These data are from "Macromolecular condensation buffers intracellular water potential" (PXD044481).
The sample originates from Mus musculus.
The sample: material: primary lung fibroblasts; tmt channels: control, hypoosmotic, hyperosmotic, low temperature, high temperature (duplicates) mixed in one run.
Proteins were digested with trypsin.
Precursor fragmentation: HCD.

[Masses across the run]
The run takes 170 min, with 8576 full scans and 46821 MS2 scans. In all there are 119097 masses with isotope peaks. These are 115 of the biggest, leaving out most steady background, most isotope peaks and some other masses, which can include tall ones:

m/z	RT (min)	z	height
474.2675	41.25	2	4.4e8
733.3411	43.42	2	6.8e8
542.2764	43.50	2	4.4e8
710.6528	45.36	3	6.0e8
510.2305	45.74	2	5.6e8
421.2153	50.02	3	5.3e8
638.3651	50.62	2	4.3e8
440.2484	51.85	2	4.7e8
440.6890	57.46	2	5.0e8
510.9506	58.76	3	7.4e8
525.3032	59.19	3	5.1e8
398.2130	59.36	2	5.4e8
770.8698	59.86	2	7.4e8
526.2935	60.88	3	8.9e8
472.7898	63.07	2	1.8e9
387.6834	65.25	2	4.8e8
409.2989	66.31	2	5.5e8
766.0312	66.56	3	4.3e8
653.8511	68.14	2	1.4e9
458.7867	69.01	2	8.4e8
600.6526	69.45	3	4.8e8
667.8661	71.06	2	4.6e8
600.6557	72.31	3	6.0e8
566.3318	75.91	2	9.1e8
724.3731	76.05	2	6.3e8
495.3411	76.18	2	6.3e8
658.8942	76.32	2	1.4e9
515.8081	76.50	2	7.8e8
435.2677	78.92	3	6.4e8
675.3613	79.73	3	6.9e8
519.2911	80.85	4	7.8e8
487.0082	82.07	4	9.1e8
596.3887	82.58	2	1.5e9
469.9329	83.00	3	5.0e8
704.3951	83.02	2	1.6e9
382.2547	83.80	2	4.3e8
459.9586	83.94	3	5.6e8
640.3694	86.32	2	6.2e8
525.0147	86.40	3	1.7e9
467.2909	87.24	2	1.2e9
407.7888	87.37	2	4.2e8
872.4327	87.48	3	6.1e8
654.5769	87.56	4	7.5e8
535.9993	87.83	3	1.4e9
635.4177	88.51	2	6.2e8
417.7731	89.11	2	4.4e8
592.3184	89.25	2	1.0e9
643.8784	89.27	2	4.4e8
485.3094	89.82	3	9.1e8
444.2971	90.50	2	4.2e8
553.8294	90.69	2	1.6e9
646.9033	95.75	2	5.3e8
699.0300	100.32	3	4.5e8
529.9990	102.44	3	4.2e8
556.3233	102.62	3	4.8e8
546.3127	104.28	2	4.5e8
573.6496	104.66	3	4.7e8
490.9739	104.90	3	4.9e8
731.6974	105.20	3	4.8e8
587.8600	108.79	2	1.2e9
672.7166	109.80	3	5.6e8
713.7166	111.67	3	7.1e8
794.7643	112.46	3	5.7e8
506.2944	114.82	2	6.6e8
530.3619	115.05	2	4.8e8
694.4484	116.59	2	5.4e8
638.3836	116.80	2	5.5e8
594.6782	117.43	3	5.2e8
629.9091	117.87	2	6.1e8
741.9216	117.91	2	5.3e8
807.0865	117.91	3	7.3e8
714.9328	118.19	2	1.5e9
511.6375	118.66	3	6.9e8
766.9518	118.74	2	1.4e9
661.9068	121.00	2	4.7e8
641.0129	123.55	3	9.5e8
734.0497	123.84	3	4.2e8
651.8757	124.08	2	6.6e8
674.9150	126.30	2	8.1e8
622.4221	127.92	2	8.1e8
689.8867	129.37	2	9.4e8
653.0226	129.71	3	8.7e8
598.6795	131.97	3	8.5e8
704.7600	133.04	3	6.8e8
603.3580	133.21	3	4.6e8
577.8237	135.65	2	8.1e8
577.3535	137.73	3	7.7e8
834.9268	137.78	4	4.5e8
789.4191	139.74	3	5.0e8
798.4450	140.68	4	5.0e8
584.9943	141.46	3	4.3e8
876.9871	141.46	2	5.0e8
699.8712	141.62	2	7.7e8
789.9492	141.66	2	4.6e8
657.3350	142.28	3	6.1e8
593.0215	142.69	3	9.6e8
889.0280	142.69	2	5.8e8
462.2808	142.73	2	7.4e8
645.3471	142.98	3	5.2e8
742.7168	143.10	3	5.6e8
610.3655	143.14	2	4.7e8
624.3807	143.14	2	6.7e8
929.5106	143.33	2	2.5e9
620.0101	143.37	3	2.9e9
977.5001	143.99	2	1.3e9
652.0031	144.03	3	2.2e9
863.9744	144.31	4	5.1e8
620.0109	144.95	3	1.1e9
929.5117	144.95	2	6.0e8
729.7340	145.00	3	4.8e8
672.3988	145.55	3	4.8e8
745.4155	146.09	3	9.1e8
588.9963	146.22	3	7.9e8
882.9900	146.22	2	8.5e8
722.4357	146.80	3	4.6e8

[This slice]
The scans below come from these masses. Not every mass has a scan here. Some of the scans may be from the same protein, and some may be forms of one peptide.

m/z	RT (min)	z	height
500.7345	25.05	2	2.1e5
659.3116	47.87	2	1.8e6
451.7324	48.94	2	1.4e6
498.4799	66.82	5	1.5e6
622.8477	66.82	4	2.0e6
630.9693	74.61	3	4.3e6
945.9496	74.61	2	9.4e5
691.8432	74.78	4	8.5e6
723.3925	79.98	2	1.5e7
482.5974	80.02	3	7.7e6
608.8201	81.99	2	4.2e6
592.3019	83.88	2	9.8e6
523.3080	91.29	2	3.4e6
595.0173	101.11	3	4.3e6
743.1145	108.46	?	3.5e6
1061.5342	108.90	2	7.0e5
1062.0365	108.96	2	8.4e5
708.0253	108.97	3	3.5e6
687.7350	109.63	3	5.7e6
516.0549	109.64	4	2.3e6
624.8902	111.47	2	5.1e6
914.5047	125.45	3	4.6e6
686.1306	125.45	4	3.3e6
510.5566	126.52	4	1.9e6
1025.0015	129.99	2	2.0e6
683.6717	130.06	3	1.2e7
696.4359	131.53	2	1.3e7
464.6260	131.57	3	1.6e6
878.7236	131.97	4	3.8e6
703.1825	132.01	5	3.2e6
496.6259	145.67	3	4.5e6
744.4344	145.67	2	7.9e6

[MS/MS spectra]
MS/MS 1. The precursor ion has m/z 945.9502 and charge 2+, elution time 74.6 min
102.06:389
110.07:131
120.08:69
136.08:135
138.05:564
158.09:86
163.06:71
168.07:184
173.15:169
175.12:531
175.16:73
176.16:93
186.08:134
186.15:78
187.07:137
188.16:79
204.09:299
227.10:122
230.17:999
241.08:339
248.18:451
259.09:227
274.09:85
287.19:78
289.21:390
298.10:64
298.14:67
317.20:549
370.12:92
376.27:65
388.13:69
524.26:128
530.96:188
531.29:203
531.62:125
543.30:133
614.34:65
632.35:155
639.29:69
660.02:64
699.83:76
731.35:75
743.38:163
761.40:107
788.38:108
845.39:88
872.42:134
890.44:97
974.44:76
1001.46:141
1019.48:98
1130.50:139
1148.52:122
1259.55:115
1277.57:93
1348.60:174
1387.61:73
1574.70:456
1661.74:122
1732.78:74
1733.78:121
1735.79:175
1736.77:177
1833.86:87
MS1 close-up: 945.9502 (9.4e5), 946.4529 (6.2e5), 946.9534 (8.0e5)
Rank 1: (+229.16)-SPEAEEEEEQVMVR (very high, 99%)
Matched peaks: 102.06: immonium E | 158.09: y1-NH3 | 175.12: y1 | 230.17: tag ion | 289.21: a1 | 298.14: internal-PEA | 317.20: b1 | 370.12: internal-EEE-H2O | 388.13: internal-EEE | 543.30: b3 | 632.35: y5 | 639.29: y10 2+ | 743.38: b5 | 761.40: y6 | 872.42: b6 | 890.44: y7 | 1001.46: b7 | 1019.48: y8 | 1130.50: b8 | 1148.52: y9 | 1259.55: b9 | 1277.57: y10 | 1348.60: y11 | 1387.61: b10 | 1574.70: y13

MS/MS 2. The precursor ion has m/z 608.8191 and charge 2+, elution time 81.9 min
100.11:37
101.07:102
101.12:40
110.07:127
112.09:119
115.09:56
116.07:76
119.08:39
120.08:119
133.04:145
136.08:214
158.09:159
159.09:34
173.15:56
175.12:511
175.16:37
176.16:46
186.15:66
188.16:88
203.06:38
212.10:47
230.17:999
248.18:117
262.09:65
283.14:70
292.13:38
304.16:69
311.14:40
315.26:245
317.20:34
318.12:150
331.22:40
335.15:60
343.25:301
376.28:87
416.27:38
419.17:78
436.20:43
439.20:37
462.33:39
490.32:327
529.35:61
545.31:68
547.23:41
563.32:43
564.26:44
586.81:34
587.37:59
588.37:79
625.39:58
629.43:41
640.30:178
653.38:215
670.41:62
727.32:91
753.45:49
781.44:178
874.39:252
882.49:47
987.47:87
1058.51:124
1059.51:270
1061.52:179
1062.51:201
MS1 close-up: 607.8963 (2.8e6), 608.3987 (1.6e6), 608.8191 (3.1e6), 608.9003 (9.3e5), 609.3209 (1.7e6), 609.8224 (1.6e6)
Rank 1: (+229.16)-IFYQTC(+57.02)R (very high, 99%)
Matched peaks: 101.07: immonium Q | 112.09: immonium R-NH3 | 120.08: immonium F | 133.04: immonium C(cam) | 136.08: immonium Y | 158.09: y1-NH3 | 175.12: y1 | 230.17: tag ion | 262.09: internal-TC(+57.02) | 283.14: internal-FY-CO | 292.13: internal-YQ | 311.14: internal-FY | 315.26: a1 | 318.12: y2-NH3 | 335.15: y2 | 343.25: b1 | 419.17: y3-NH3 | 436.20: y3 | 439.20: internal-FYQ | 462.33: a2 | 490.32: b2 | 547.23: y4-NH3 | 564.26: y4 | 625.39: a3 | 653.38: b3 | 727.32: y5 | 753.45: a4 | 781.44: b4 | 874.39: y6 | 882.49: b5

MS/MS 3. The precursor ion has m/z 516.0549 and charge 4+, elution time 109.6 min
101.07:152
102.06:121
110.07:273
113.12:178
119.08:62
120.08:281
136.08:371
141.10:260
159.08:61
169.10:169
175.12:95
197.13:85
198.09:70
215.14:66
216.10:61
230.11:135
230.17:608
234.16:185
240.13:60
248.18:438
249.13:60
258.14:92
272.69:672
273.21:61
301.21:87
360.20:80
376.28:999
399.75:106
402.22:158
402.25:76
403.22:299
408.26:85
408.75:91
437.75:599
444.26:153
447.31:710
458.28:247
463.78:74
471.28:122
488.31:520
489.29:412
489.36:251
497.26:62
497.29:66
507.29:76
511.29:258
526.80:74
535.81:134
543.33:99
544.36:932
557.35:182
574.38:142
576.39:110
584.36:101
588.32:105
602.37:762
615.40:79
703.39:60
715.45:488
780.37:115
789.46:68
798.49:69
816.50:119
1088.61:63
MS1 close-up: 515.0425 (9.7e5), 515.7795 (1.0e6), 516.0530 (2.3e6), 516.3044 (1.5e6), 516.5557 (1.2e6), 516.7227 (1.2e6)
Rank 1: (+229.16)-ATSLLTQSGLASSAPAK(+229.16) (very high, 99%)
Matched peaks: 101.07: immonium Q | 141.10: internal-AP-CO | 159.08: internal-AS | 169.10: internal-AP | 197.13: internal-LT-H2O | 198.09: internal-QS-H2O | 215.14: internal-LT | 216.10: internal-QS | 230.11: internal-TQ | 230.17: tag ion | 240.13: internal-APA | 258.14: internal-SGL | 272.69: y3 2+ | 273.21: a1 | 301.21: b1 | 376.28: y1 | 402.25: b2 | 447.31: y2 | 471.28: b3-H2O | 489.29: b3 | 507.29: y9-NH3 2+ | 544.36: y3 | 574.38: a4 | 584.36: b4-H2O | 602.37: b4 | 615.40: y4 | 715.45: b5 | 789.46: y6 | 798.49: b6-H2O | 816.50: b6 | 1088.61: b9

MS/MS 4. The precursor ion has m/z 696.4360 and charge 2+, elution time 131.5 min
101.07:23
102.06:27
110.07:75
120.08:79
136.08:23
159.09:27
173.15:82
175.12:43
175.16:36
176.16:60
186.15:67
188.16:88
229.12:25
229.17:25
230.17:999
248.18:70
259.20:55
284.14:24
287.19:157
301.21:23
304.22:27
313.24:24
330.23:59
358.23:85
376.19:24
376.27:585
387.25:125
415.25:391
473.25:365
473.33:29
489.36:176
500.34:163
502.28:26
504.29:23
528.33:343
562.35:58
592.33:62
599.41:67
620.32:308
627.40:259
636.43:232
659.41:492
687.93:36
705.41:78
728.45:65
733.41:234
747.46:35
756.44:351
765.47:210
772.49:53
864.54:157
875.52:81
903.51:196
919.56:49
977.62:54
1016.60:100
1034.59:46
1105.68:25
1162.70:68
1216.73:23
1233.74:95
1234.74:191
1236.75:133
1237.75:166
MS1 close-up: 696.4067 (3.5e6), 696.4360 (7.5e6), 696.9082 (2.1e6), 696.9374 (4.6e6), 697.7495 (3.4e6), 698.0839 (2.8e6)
Rank 1: (+229.16)-GQLVEFLK(+229.16) (very high, 99%)
Matched peaks: 101.07: immonium Q | 102.06: immonium E | 120.08: immonium F | 229.12: internal-VE | 230.17: tag ion | 259.20: a1 | 287.19: b1 | 376.19: internal-VEF | 376.27: y1 | 387.25: a2 | 415.25: b2 | 489.36: y2 | 500.34: a3 | 528.33: b3 | 599.41: a4 | 627.40: b4 | 636.43: y3 | 687.93: prec-NH3 2+ | 728.45: a5 | 747.46: y4-H2O | 756.44: b5 | 765.47: y4 | 864.54: y5 | 875.52: a6 | 903.51: b6 | 977.62: y6 | 1016.60: b7 | 1105.68: y7
Looks chimeric with: (+229.16)-QDFLPWK(+229.16)/2 at m/z 696.41, with 473.25: b2 | 562.35: y2 | 620.32: b3 | 659.41: y3 | 733.41: b4 | 772.49: y4 | 919.56: y5

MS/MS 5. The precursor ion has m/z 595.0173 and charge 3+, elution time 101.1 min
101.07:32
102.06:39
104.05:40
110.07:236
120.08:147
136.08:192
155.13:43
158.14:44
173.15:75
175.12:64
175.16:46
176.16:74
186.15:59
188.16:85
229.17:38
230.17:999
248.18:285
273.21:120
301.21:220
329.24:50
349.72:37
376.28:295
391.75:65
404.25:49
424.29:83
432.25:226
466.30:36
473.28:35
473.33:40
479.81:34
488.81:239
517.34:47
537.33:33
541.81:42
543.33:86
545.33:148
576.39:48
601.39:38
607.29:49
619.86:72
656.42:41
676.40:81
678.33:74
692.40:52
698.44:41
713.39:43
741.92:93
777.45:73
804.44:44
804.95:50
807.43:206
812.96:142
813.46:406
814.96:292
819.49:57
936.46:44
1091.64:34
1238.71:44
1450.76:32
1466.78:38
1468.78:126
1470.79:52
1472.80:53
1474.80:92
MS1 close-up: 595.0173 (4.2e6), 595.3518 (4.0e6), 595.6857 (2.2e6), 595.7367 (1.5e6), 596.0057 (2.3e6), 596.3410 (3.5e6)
Rank 1: (+229.16)-AMLFDENK(+229.16)K(+229.16) (very high, 99%)
Matched peaks: 102.06: immonium E | 104.05: immonium M | 120.08: immonium F | 230.17: tag ion | 273.21: a1 | 301.21: b1 | 376.28: y1 | 404.25: a2 | 424.29: y3 2+ | 432.25: b2 | 479.81: y4-H2O 2+ | 488.81: y4 2+ | 517.34: a3 | 545.33: b3 | 619.86: y6 2+ | 676.40: y7 2+ | 692.40: b4 | 741.92: y8 2+ | 807.43: b5 | 936.46: b6 | 1091.64: y5 | 1238.71: y6

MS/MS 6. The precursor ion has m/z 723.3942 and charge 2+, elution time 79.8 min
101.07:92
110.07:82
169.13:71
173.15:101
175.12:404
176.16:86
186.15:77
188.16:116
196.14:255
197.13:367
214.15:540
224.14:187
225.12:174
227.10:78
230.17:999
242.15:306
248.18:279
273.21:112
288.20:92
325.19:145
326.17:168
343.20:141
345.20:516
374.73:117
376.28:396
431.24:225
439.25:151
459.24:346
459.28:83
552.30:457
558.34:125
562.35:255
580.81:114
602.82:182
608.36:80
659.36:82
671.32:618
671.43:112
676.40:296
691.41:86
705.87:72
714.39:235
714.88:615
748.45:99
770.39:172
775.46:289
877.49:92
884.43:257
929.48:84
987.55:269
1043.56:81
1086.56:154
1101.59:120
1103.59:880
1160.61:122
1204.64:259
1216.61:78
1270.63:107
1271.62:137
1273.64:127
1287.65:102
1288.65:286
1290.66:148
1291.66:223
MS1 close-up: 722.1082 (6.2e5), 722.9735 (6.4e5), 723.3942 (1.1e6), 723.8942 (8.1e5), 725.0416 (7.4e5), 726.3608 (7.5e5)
Rank 1: (+229.16)-DNPDVNWK(+229.16) (very high, 99%)
Matched peaks: 230.17: tag ion | 345.20: b1 | 376.28: y1 | 431.24: a2 | 459.24: b2 | 562.35: y2 | 671.32: b4 | 676.40: y3 | 714.39: prec-H2O 2+ | 714.88: prec-NH3 2+ | 770.39: b5 | 775.46: y4 | 884.43: b6 | 987.55: y6 | 1101.59: y7

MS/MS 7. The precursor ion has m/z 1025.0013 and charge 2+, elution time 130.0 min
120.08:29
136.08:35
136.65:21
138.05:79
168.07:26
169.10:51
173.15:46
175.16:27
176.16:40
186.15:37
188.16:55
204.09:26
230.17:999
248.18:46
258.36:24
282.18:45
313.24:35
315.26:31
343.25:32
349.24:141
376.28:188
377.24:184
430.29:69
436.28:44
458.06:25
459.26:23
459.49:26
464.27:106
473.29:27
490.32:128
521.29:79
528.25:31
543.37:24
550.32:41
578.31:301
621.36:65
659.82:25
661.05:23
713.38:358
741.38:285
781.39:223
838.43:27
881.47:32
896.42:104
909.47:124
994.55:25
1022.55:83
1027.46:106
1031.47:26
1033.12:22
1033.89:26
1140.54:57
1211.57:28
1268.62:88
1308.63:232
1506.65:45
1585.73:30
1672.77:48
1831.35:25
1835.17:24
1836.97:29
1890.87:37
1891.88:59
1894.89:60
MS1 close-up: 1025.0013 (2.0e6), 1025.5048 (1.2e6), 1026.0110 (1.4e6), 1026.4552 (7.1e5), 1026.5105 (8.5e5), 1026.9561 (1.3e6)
Rank 1: (+229.16)-FSGGYPALMDC(+57.02)MNK(+229.16) (very high, 99%)
Matched peaks: 120.08: immonium F | 136.08: immonium Y | 169.10: internal-PA | 230.17: tag ion | 282.18: internal-PAL | 349.24: a1 | 376.28: y1 | 377.24: b1 | 436.28: a2 | 464.27: b2 | 473.29: y2-NH3 | 490.32: y2 | 521.29: b3 | 528.25: internal-PALMD | 550.32: a4 | 578.31: b4 | 621.36: y3 | 713.38: a5 | 741.38: b5 | 781.39: y4 | 838.43: b6 | 881.47: a7 | 896.42: y5 | 909.47: b7 | 994.55: a8 | 1022.55: b8 | 1027.46: y6 | 1140.54: y7 | 1211.57: y8 | 1268.62: b10 | 1308.63: y9 | 1585.73: y12 | 1672.77: y13

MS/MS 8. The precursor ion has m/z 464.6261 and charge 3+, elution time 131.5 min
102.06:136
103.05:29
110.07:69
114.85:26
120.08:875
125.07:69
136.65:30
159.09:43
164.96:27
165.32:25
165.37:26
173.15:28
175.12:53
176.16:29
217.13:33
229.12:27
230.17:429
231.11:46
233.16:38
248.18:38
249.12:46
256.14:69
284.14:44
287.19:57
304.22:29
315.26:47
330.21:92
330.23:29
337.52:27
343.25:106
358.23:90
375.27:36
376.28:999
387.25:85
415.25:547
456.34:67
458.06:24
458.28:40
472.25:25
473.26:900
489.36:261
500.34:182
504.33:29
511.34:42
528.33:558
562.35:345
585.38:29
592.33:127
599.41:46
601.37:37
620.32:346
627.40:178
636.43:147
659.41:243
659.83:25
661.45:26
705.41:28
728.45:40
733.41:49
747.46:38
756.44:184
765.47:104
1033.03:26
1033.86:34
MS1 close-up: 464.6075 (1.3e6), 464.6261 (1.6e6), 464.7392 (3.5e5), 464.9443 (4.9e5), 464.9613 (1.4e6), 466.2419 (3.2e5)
Same neutral mass as scan 4, at another charge and at about the same time. The peaks in common include that scan's b2, b3, b4, b5, y1, y2, y3 and y4.
Rank 1: (+229.16)-GQLVEFLK(+229.16) (very high, 99%)
Matched peaks: 102.06: immonium E | 120.08: immonium F | 229.12: internal-VE | 230.17: tag ion | 287.19: b1 | 376.28: y1 | 387.25: a2 | 415.25: b2 | 489.36: y2 | 500.34: a3 | 528.33: b3 | 599.41: a4 | 627.40: b4 | 636.43: y3 | 728.45: a5 | 747.46: y4-H2O | 756.44: b5 | 765.47: y4

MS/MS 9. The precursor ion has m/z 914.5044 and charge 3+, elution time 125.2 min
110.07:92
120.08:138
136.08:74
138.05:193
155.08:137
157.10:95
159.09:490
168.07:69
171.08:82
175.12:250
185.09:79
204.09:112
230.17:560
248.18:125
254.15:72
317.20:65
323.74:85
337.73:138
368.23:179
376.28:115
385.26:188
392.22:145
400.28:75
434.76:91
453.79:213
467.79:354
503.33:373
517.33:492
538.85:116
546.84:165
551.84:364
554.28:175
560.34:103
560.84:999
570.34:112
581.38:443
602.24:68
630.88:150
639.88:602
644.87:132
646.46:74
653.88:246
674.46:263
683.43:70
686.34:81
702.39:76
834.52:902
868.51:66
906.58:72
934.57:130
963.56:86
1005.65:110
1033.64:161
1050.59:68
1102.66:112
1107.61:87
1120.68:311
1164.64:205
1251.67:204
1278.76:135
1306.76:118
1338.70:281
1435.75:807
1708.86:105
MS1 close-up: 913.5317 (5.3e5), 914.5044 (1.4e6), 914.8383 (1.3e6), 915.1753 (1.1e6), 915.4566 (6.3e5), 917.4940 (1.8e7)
Rank 1: (+229.16)-SK(+229.16)PYVSWPSSGGSEPGVPVPLR (very high, 99%)
Matched peaks: 136.08: immonium Y | 155.08: internal-PG | 157.10: internal-GV | 159.09: immonium W | 175.12: y1 | 185.09: internal-PS | 230.17: tag ion | 254.15: internal-PGV | 317.20: b1 | 337.73: b2 2+ | 368.23: y3-NH3 | 385.26: y3 | 467.79: b4 2+ | 517.33: b5 2+ | 551.84: b6-H2O 2+ | 560.84: b6 2+ | 581.38: y5 | 644.87: b7-H2O 2+ | 646.46: a2 | 653.88: b7 2+ | 674.46: b2 | 834.52: y8 | 906.58: a4 | 934.57: b4 | 963.56: y9 | 1005.65: a5 | 1033.64: b5 | 1050.59: y10 | 1102.66: b6-H2O | 1107.61: y11 | 1120.68: b6 | 1164.64: y12 | 1251.67: y13 | 1278.76: a7 | 1306.76: b7 | 1338.70: y14 | 1435.75: y15 | 1708.86: y17

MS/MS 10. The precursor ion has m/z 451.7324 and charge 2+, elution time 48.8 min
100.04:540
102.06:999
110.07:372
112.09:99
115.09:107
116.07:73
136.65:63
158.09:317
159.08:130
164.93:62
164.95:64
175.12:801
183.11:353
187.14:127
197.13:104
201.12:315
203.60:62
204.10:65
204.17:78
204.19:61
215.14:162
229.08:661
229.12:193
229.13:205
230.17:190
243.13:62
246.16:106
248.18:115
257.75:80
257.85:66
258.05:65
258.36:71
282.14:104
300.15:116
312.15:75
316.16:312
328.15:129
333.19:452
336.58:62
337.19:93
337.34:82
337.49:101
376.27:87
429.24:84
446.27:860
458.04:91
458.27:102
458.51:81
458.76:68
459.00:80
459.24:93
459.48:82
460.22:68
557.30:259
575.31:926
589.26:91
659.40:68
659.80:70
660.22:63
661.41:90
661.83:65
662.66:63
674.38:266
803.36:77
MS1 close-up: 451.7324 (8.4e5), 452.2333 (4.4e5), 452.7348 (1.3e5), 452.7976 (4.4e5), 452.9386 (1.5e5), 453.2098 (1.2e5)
Rank 1: (+42.01)-GEVEISAR (very high, 99%)
Matched peaks: 100.04: b1 | 102.06: immonium E | 112.09: immonium R-NH3 | 158.09: y1-NH3 | 159.08: internal-SA | 175.12: y1 | 183.11: internal-IS-H2O | 201.12: internal-IS | 215.14: internal-EI-CO | 229.08: b2 | 229.12: internal-EV | 229.13: y2-NH3 | 243.13: internal-EI | 246.16: y2 | 300.15: a3 | 316.16: y3-NH3 | 328.15: b3 | 333.19: y3 | 429.24: y4-NH3 | 446.27: y4 | 557.30: y5-H2O | 575.31: y5 | 674.38: y6

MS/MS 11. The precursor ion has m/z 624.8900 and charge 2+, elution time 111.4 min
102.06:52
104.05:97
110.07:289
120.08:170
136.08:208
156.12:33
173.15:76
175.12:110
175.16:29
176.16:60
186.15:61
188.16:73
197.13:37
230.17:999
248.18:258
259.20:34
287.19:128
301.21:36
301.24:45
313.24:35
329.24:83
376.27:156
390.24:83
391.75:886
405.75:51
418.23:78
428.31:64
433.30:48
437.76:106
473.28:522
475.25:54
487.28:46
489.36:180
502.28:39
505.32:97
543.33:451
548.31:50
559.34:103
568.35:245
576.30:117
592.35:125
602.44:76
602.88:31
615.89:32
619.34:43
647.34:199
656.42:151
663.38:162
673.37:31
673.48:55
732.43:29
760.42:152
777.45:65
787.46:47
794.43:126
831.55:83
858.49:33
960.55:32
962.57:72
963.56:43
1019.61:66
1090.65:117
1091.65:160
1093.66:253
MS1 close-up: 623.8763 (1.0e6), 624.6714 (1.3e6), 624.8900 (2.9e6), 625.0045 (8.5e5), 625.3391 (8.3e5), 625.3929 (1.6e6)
Rank 1: (+229.16)-GMGTALK(+229.16)L (very high, 99%)
Matched peaks: 104.05: immonium M | 230.17: tag ion | 259.20: a1 | 287.19: b1 | 390.24: a2 | 418.23: b2 | 473.28: y7-NH3 2+ | 475.25: b3 | 489.36: y2 | 548.31: a4 | 559.34: b7 2+ | 576.30: b4 | 602.44: y3 | 615.89: prec-H2O 2+ | 619.34: a5 | 647.34: b5 | 673.48: y4 | 732.43: a6 | 760.42: b6 | 831.55: y6

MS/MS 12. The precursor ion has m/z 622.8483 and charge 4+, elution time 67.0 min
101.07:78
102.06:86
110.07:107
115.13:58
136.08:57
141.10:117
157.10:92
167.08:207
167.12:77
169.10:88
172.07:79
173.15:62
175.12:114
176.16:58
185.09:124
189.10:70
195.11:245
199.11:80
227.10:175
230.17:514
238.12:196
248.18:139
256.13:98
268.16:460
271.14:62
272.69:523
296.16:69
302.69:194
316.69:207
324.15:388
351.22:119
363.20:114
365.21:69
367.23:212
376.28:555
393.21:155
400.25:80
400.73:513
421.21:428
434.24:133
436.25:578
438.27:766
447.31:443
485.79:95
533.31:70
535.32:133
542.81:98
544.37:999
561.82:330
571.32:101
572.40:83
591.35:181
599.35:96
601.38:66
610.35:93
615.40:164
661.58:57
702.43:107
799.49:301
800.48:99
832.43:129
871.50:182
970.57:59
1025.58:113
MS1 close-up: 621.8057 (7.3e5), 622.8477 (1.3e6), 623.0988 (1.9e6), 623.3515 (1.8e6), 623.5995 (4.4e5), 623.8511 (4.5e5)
Rank 1: (+229.16)-HAPPPAAVNGQPPPEPSAPAK(+229.16) (very high, 99%)
Matched peaks: 101.07: immonium Q | 102.06: immonium E | 110.07: immonium H | 141.10: internal-AP-CO | 157.10: internal-PS-CO | 167.08: internal-PS-H2O | 167.12: internal-PP-CO | 169.10: internal-AP | 172.07: internal-NG | 185.09: internal-PS | 195.11: internal-PP | 199.11: internal-PE-CO | 227.10: internal-PE | 230.17: tag ion | 238.12: internal-PSA-H2O | 256.13: internal-PSA | 268.16: b3 2+ | 271.14: internal-VNG | 272.69: y3 2+ | 316.69: b4 2+ | 324.15: internal-PPE | 363.20: internal-APPP | 365.21: b5 2+ | 367.23: b1 | 376.28: y1 | 400.25: y6 2+ | 400.73: b6 2+ | 421.21: internal-PPPE | 434.24: internal-PPPAA | 436.25: b7 2+ | 438.27: b2 | 447.31: y2 | 485.79: b8 2+ | 533.31: internal-PPPAAV | 535.32: b3 | 542.81: b9 2+ | 544.37: y3 | 561.82: y9 2+ | 571.32: b10 2+ | 610.35: y10 2+ | 615.40: y4 | 702.43: y5 | 799.49: y6 | 871.50: b7 | 970.57: b8 | 1025.58: y8

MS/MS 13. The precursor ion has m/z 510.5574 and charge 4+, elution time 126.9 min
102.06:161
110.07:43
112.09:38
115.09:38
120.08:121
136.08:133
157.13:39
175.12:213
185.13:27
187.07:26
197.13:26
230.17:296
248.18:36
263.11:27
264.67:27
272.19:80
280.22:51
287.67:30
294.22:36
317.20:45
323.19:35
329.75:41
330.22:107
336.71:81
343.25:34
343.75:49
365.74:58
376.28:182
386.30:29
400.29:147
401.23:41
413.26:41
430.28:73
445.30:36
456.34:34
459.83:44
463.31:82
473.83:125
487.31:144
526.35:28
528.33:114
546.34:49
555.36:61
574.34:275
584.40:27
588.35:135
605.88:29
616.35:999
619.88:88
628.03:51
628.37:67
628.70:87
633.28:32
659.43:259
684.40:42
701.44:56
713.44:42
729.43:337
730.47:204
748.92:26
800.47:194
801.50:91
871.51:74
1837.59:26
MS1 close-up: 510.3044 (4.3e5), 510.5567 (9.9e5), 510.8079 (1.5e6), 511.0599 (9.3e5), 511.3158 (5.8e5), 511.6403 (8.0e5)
Rank 1: (+229.16)-K(+229.16)VLFYEEELVRR (very high, 99%)
Matched peaks: 102.06: immonium E | 112.09: immonium R-NH3 | 120.08: immonium F | 136.08: immonium Y | 175.12: y1 | 230.17: tag ion | 272.19: y4 2+ | 294.22: b1 2+ | 336.71: y5 2+ | 343.75: b2 2+ | 400.29: b3 2+ | 401.23: y6 2+ | 413.26: y3-NH3 | 430.28: y3 | 473.83: b4 2+ | 526.35: y4-NH3 | 555.36: b5 2+ | 619.88: b6 2+ | 684.40: b7 2+ | 748.92: b8 2+

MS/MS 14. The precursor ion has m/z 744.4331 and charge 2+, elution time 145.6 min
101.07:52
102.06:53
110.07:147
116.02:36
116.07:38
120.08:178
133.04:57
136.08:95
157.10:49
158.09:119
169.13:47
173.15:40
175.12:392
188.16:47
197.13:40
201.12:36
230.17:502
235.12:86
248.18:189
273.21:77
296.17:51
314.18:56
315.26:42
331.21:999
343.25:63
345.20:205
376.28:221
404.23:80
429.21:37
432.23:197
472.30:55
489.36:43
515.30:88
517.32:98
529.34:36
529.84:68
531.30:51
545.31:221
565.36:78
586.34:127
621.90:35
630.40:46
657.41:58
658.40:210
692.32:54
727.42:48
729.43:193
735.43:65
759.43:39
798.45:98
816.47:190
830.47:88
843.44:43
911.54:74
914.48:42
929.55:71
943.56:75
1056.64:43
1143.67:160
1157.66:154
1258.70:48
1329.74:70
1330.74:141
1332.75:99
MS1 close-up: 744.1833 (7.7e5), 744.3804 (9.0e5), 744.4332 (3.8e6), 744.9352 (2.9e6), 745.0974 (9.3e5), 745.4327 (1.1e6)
Rank 1: (+229.16)-DSLLASLLDGVR (very high, 99%)
Matched peaks: 157.10: internal-GV | 158.09: y1-NH3 | 175.12: y1 | 201.12: internal-SL | 230.17: tag ion | 314.18: y3-NH3 | 331.21: y3 | 345.20: b1 | 404.23: a2 | 429.21: y4-NH3 | 432.23: b2 | 517.32: a3 | 545.31: b3 | 630.40: a4 | 658.40: b4 | 729.43: b5 | 735.43: prec-H2O 2+ | 759.43: y7 | 798.45: b6-H2O | 816.47: b6 | 830.47: y8 | 911.54: b7-H2O | 929.55: b7 | 943.56: y9 | 1056.64: y10 | 1143.67: y11 | 1157.66: b9

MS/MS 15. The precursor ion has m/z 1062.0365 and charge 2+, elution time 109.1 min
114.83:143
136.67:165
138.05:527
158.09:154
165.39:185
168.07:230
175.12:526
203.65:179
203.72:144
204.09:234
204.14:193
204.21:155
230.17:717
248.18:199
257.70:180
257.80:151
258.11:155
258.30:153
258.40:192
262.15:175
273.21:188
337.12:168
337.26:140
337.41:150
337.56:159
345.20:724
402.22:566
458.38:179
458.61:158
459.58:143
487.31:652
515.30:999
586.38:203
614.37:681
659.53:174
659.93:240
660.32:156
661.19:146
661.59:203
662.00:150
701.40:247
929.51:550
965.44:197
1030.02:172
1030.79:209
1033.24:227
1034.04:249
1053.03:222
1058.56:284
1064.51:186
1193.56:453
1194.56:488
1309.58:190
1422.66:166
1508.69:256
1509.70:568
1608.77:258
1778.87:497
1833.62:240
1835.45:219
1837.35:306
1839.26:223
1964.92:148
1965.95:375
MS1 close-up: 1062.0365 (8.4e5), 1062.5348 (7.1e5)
Rank 1: (+229.16)-DGLVSLDEVSGC(+57.02)GTLQSR picked at isotope +1 (very high, 99%)
Matched peaks: 158.09: y1-NH3 | 175.12: y1 | 230.17: tag ion | 262.15: y2 | 345.20: b1 | 402.22: b2 | 487.31: a3 | 515.30: b3 | 586.38: a4 | 614.37: b4 | 701.40: b5 | 929.51: b7 | 965.44: y9 | 1053.03: prec-NH3 2+ | 1058.56: b8 | 1064.51: y10 | 1193.56: y11 | 1194.56: y11 13C | 1508.69: y14 | 1509.70: y14 13C

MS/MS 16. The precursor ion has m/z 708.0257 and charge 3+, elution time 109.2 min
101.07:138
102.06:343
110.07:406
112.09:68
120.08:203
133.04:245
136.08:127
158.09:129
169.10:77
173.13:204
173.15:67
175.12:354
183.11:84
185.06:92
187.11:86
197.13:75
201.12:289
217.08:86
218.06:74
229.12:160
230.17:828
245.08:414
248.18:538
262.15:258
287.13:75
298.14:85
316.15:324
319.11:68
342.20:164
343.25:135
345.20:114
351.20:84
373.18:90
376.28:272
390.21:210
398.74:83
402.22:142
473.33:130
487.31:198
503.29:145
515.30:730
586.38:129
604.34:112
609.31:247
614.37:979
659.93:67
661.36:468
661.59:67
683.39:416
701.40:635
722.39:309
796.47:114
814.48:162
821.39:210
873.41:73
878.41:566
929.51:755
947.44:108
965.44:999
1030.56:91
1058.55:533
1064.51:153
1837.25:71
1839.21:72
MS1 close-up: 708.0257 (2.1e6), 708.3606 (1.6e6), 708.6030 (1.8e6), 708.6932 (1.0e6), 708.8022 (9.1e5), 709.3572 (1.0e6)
Rank 1: (+229.16)-DGLVSLDEVSGC(+57.02)GTLQSR (very high, 99%)
Matched peaks: 101.07: immonium Q | 102.06: immonium E | 112.09: immonium R-NH3 | 133.04: immonium C(cam) | 158.09: y1-NH3 | 169.10: internal-VS-H2O | 173.13: internal-SL-CO | 175.12: y1 | 183.11: internal-SL-H2O | 187.11: internal-VS | 201.12: internal-SL | 217.08: internal-DE-CO | 218.06: internal-GC(+57.02) | 229.12: internal-LD | 230.17: tag ion | 245.08: internal-DE | 262.15: y2 | 298.14: internal-SLD-H2O | 316.15: internal-SLD | 319.11: internal-C(+57.02)GT | 345.20: b1 | 373.18: y3-NH3 | 390.21: y3 | 402.22: b2 | 487.31: a3 | 503.29: y4 | 515.30: b3 | 586.38: a4 | 604.34: y5 | 614.37: b4 | 661.36: y6 | 683.39: b5-H2O | 701.40: b5 | 796.47: b6-H2O | 814.48: b6 | 821.39: y7 | 878.41: y8 | 929.51: b7 | 947.44: y9-H2O | 965.44: y9 | 1030.56: a8 | 1058.55: b8 | 1064.51: y10

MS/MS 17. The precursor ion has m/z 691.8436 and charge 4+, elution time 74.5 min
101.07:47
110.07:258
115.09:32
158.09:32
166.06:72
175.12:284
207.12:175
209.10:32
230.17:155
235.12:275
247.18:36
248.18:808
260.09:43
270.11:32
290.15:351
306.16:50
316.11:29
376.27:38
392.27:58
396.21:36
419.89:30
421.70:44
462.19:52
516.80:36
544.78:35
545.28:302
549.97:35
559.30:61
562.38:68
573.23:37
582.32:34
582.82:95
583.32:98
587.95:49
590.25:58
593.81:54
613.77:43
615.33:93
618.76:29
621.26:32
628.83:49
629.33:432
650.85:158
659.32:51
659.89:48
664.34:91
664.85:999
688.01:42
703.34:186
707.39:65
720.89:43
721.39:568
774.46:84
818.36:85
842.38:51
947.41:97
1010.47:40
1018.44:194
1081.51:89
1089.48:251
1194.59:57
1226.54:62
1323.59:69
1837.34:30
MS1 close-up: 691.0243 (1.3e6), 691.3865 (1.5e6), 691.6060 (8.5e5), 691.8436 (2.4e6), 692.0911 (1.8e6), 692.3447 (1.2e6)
Rank 1: none found

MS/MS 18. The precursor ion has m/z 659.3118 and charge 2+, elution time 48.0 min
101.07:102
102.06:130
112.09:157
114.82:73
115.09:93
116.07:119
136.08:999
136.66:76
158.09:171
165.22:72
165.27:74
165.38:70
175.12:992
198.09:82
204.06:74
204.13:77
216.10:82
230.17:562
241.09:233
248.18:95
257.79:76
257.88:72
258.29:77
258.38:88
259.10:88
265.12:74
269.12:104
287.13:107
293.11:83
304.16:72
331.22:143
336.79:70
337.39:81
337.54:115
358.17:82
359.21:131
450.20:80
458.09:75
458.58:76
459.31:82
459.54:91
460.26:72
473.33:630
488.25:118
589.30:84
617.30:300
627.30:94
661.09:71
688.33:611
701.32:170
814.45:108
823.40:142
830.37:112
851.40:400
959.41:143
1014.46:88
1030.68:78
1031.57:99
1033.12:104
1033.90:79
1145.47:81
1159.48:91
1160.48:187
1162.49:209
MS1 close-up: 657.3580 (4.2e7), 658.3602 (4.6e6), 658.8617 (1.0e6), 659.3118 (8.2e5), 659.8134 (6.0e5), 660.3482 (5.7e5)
Rank 1: (+229.16)-EEEAYYER (very high, 99%)
Matched peaks: 102.06: immonium E | 112.09: immonium R-NH3 | 136.08: immonium Y | 158.09: y1-NH3 | 175.12: y1 | 230.17: tag ion | 265.12: internal-YE-CO | 287.13: y2-NH3 | 293.11: internal-YE | 304.16: y2 | 331.22: a1 | 359.21: b1 | 450.20: y3-NH3 | 460.26: a2 | 488.25: b2 | 589.30: a3 | 617.30: b3 | 688.33: b4 | 701.32: y5 | 823.40: a5 | 830.37: y6 | 851.40: b5 | 959.41: y7 | 1014.46: b6

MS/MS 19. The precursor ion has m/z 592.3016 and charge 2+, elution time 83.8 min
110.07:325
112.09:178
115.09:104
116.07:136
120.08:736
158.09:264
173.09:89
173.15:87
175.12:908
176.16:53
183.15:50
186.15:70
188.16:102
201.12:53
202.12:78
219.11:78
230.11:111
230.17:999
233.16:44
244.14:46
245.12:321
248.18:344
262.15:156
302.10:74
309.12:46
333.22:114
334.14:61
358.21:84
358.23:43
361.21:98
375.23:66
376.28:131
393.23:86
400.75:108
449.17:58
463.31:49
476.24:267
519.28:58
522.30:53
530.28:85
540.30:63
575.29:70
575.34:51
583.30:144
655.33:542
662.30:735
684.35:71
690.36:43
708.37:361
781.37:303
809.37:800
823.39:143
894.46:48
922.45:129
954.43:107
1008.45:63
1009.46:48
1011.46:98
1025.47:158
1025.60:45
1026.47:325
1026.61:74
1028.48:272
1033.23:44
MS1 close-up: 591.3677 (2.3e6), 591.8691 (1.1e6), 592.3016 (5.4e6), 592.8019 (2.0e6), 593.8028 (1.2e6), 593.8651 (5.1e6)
Rank 1: (+229.16)-MDDAFISR (very high, 99%)
Matched peaks: 112.09: immonium R-NH3 | 120.08: immonium F | 158.09: y1-NH3 | 175.12: y1 | 201.12: internal-IS | 219.11: internal-AF | 230.17: tag ion | 244.14: y2-H2O | 245.12: y2-NH3 | 262.15: y2 | 302.10: internal-DDA | 333.22: a1 | 334.14: internal-DAF | 358.21: y3-NH3 | 361.21: b1 | 375.23: y3 | 449.17: internal-DDAF | 476.24: b2 | 522.30: y4 | 583.30: prec-H2O 2+ | 662.30: b4 | 690.36: y6-H2O | 708.37: y6 | 781.37: a5 | 809.37: b5 | 823.39: y7 | 894.46: a6 | 922.45: b6

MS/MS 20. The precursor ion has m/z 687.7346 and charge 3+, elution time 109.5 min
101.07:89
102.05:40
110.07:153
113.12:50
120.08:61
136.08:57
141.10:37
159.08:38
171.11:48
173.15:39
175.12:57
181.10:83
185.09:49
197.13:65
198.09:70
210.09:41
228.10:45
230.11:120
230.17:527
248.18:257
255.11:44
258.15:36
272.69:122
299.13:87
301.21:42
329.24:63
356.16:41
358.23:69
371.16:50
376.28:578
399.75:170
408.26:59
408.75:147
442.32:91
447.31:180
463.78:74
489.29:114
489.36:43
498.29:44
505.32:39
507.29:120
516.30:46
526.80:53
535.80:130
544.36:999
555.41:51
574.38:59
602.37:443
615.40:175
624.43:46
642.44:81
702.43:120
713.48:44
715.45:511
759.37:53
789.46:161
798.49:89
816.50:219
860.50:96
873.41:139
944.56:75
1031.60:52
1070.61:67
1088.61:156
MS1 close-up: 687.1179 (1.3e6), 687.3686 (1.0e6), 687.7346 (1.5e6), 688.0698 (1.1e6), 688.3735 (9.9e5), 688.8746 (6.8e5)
The same neutral mass as scan 3, at another charge and at about the same time. Shared peaks include scan 3's b6, b9, y1, y2, y3, y3 2+, y4 and y6.
Rank 1: (+229.16)-ATSLLTQSGLASSAPAK(+229.16) (very high, 99%)
Matched peaks: 101.07: immonium Q | 159.08: internal-AS | 171.11: internal-GL | 230.11: internal-TQ | 230.17: tag ion | 258.15: internal-SGL | 272.69: y3 2+ | 301.21: b1 | 376.28: y1 | 447.31: y2 | 489.29: b3 | 507.29: y9-NH3 2+ | 544.36: y3 | 574.38: a4 | 602.37: b4 | 615.40: y4 | 702.43: y5 | 715.45: b5 | 789.46: y6 | 798.49: b6-H2O | 816.50: b6 | 860.50: y7 | 944.56: b7 | 1031.60: b8 | 1070.61: b9-H2O | 1088.61: b9

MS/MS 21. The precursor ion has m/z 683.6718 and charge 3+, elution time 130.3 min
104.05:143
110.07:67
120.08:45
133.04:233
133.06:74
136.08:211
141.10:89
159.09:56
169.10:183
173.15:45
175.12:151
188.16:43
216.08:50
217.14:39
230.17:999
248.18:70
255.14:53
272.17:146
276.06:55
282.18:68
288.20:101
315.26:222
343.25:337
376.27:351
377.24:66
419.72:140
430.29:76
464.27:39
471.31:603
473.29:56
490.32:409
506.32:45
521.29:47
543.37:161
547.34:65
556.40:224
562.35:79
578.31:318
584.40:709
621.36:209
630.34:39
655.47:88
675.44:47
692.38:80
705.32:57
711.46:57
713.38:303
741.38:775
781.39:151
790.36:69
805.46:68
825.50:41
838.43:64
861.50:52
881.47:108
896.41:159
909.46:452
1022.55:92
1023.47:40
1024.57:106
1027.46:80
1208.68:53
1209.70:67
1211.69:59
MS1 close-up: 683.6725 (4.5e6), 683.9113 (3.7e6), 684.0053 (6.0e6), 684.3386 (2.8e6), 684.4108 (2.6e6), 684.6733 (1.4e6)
The same neutral mass as scan 7, in a different charge state and at about the same time. Shared peaks include scan 7's b7, b8, y1, y2, y3, y4, y5 and y6.
Rank 1: (+229.16)-FSGGYPALMDC(+57.02)MNK(+229.16) (very high, 99%)
Matched peaks: 104.05: immonium M | 120.08: immonium F | 133.04: immonium C(cam) | 136.08: immonium Y | 230.17: tag ion | 282.18: internal-PAL | 376.27: y1 | 377.24: b1 | 464.27: b2 | 473.29: y2-NH3 | 490.32: y2 | 521.29: b3 | 578.31: b4 | 621.36: y3 | 713.38: a5 | 741.38: b5 | 781.39: y4 | 838.43: b6 | 881.47: a7 | 896.41: y5 | 909.46: b7 | 1022.55: b8 | 1027.46: y6

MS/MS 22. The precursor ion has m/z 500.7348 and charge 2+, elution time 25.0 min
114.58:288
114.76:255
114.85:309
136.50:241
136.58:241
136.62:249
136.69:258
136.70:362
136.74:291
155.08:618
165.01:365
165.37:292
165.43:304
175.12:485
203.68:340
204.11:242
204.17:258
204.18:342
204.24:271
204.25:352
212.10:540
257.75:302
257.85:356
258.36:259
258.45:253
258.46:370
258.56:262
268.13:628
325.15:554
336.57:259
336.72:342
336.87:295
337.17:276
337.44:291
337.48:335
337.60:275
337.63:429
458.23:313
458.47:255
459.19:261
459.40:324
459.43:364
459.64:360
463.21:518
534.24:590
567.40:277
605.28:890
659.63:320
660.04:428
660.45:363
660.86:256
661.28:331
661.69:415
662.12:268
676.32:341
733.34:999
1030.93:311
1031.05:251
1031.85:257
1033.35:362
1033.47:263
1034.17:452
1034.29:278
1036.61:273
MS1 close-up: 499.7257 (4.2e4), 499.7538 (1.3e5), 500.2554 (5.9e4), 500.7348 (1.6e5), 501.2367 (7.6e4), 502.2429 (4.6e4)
Rank 1: (+42.01)-AGPGAAAGC(+57.02)AR (very high, 99%)
Matched peaks: 175.12: y1 | 212.10: internal-GPG | 268.13: b3 | 325.15: b4 | 463.21: y4 | 534.24: y5 | 605.28: y6 | 676.32: y7 | 733.34: y8

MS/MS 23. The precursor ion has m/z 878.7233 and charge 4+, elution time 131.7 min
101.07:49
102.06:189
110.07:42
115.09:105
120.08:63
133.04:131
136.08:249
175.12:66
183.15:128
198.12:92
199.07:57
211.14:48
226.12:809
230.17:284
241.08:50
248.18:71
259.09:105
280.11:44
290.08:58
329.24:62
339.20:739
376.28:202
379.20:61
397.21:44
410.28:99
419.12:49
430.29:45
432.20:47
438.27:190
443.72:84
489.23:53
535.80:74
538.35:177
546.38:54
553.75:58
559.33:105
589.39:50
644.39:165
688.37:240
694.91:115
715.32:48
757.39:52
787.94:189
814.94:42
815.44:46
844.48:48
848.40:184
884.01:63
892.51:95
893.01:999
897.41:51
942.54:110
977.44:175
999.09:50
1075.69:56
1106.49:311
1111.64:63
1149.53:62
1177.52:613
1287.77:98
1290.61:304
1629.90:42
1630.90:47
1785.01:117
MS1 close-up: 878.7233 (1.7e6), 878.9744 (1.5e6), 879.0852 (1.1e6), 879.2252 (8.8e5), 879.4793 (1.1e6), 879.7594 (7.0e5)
Rank 1: (+229.16)-VTEEC(+57.02)EEAIPQLVPIGETPDK(+229.16)ENVK(+229.16) (very high, 99%)
Matched peaks: 101.07: immonium Q | 102.06: immonium E | 133.04: immonium C(cam) | 183.15: internal-IP-CO | 198.12: internal-PQ-CO | 211.14: internal-IP | 226.12: internal-PQ | 230.17: tag ion | 241.08: internal-EE-H2O | 259.09: internal-EE | 290.08: internal-EC(+57.02) | 329.24: b1 | 339.20: internal-IPQ | 376.28: y1 | 397.21: internal-PIGE | 419.12: internal-EEC(+57.02) | 430.29: b2 | 438.27: internal-PQLV | 538.35: y5 2+ | 559.33: b3 | 589.39: y3 | 644.39: y7 2+ | 688.37: b4 | 694.91: y8 2+ | 787.94: y10 2+ | 844.48: y11 2+ | 848.40: b5 | 884.01: y12-H2O 2+ | 893.01: y12 2+ | 942.54: y13 2+ | 977.44: b6 | 999.09: y14 2+ | 1075.69: y5 | 1106.49: b7 | 1111.64: y16 2+ | 1149.53: a8 | 1177.52: b8 | 1287.77: y7 | 1290.61: b9 | 1785.01: y12

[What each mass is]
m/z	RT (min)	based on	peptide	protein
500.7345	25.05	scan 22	(+42.01)-AGPGAAAGC(+57.02)AR	Mia2
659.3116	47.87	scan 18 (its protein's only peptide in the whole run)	(+229.16)-EEEAYYER	Prpf18 (rests on one peptide)
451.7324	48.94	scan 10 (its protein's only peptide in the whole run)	(+42.01)-GEVEISAR	Emc9 (rests on one peptide)
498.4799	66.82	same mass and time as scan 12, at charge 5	(+229.16)-HAPPPAAVNGQPPPEPSAPAK(+229.16)	Larp1
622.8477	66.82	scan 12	(+229.16)-HAPPPAAVNGQPPPEPSAPAK(+229.16)	Larp1
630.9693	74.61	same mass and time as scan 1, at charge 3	(+229.16)-SPEAEEEEEQVMVR	Nes
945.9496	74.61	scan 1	(+229.16)-SPEAEEEEEQVMVR	Nes
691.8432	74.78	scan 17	no label	-
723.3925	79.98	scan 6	(+229.16)-DNPDVNWK(+229.16)	Dnajc13
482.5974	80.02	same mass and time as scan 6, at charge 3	(+229.16)-DNPDVNWK(+229.16)	Dnajc13
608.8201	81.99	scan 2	(+229.16)-IFYQTC(+57.02)R	Gak
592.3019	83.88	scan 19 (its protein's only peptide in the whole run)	(+229.16)-MDDAFISR	Parp4 (rests on one peptide)
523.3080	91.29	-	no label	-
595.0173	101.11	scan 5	(+229.16)-AMLFDENK(+229.16)K(+229.16)	Cdc42bpb
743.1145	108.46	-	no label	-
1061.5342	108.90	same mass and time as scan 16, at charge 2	(+229.16)-DGLVSLDEVSGC(+57.02)GTLQSR	Sphk2
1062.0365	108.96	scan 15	(+229.16)-DGLVSLDEVSGC(+57.02)GTLQSR picked at isotope +1	Sphk2
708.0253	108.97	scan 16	(+229.16)-DGLVSLDEVSGC(+57.02)GTLQSR	Sphk2
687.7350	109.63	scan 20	(+229.16)-ATSLLTQSGLASSAPAK(+229.16)	Rsl1d1
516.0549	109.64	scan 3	(+229.16)-ATSLLTQSGLASSAPAK(+229.16)	Rsl1d1
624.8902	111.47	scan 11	(+229.16)-GMGTALK(+229.16)L	Phb2
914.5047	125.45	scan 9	(+229.16)-SK(+229.16)PYVSWPSSGGSEPGVPVPLR	Cdc42bpb
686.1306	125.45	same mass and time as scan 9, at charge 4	(+229.16)-SK(+229.16)PYVSWPSSGGSEPGVPVPLR	Cdc42bpb
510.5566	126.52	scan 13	(+229.16)-K(+229.16)VLFYEEELVRR	Cdc42bpb
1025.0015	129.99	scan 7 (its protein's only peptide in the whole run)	(+229.16)-FSGGYPALMDC(+57.02)MNK(+229.16)	Nipsnap1 (rests on one peptide)
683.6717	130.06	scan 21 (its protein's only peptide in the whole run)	(+229.16)-FSGGYPALMDC(+57.02)MNK(+229.16)	Nipsnap1 (rests on one peptide)
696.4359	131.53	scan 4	(+229.16)-GQLVEFLK(+229.16)	Gak
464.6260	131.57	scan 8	(+229.16)-GQLVEFLK(+229.16)	Gak
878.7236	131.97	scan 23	(+229.16)-VTEEC(+57.02)EEAIPQLVPIGETPDK(+229.16)ENVK(+229.16)	Rsl1d1
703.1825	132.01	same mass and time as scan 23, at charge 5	(+229.16)-VTEEC(+57.02)EEAIPQLVPIGETPDK(+229.16)ENVK(+229.16)	Rsl1d1
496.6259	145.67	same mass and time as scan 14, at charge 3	(+229.16)-DSLLASLLDGVR	Dnajc13
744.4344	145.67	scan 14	(+229.16)-DSLLASLLDGVR	Dnajc13

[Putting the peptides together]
- Scans 2, 4 and 8: 2 peptides of Cyclin-G-associated kinase (Gak, Q99KY4). These scans cover residues 128-135 and 151-157 of its 1305 residues.
- Scans 3, 20 and 23: 2 peptides of Ribosomal L1 domain-containing protein 1 (Rsl1d1, Q8BVY0). These scans cover residues 309-325 and 343-367 of its 452 residues.
- Scans 5, 9 and 13: 3 peptides of Serine/threonine-protein kinase MRCK beta (Cdc42bpb, Q7TT50). These scans cover residues 693-704, 767-775 and 1637-1658 of its 1713 residues.
- Scans 6 and 14: 2 peptides of DnaJ heat shock protein family (Hsp40) member C13 (Dnajc13, D4AFX7). These scans cover residues 312-323 and 1960-1967 of its 2248 residues.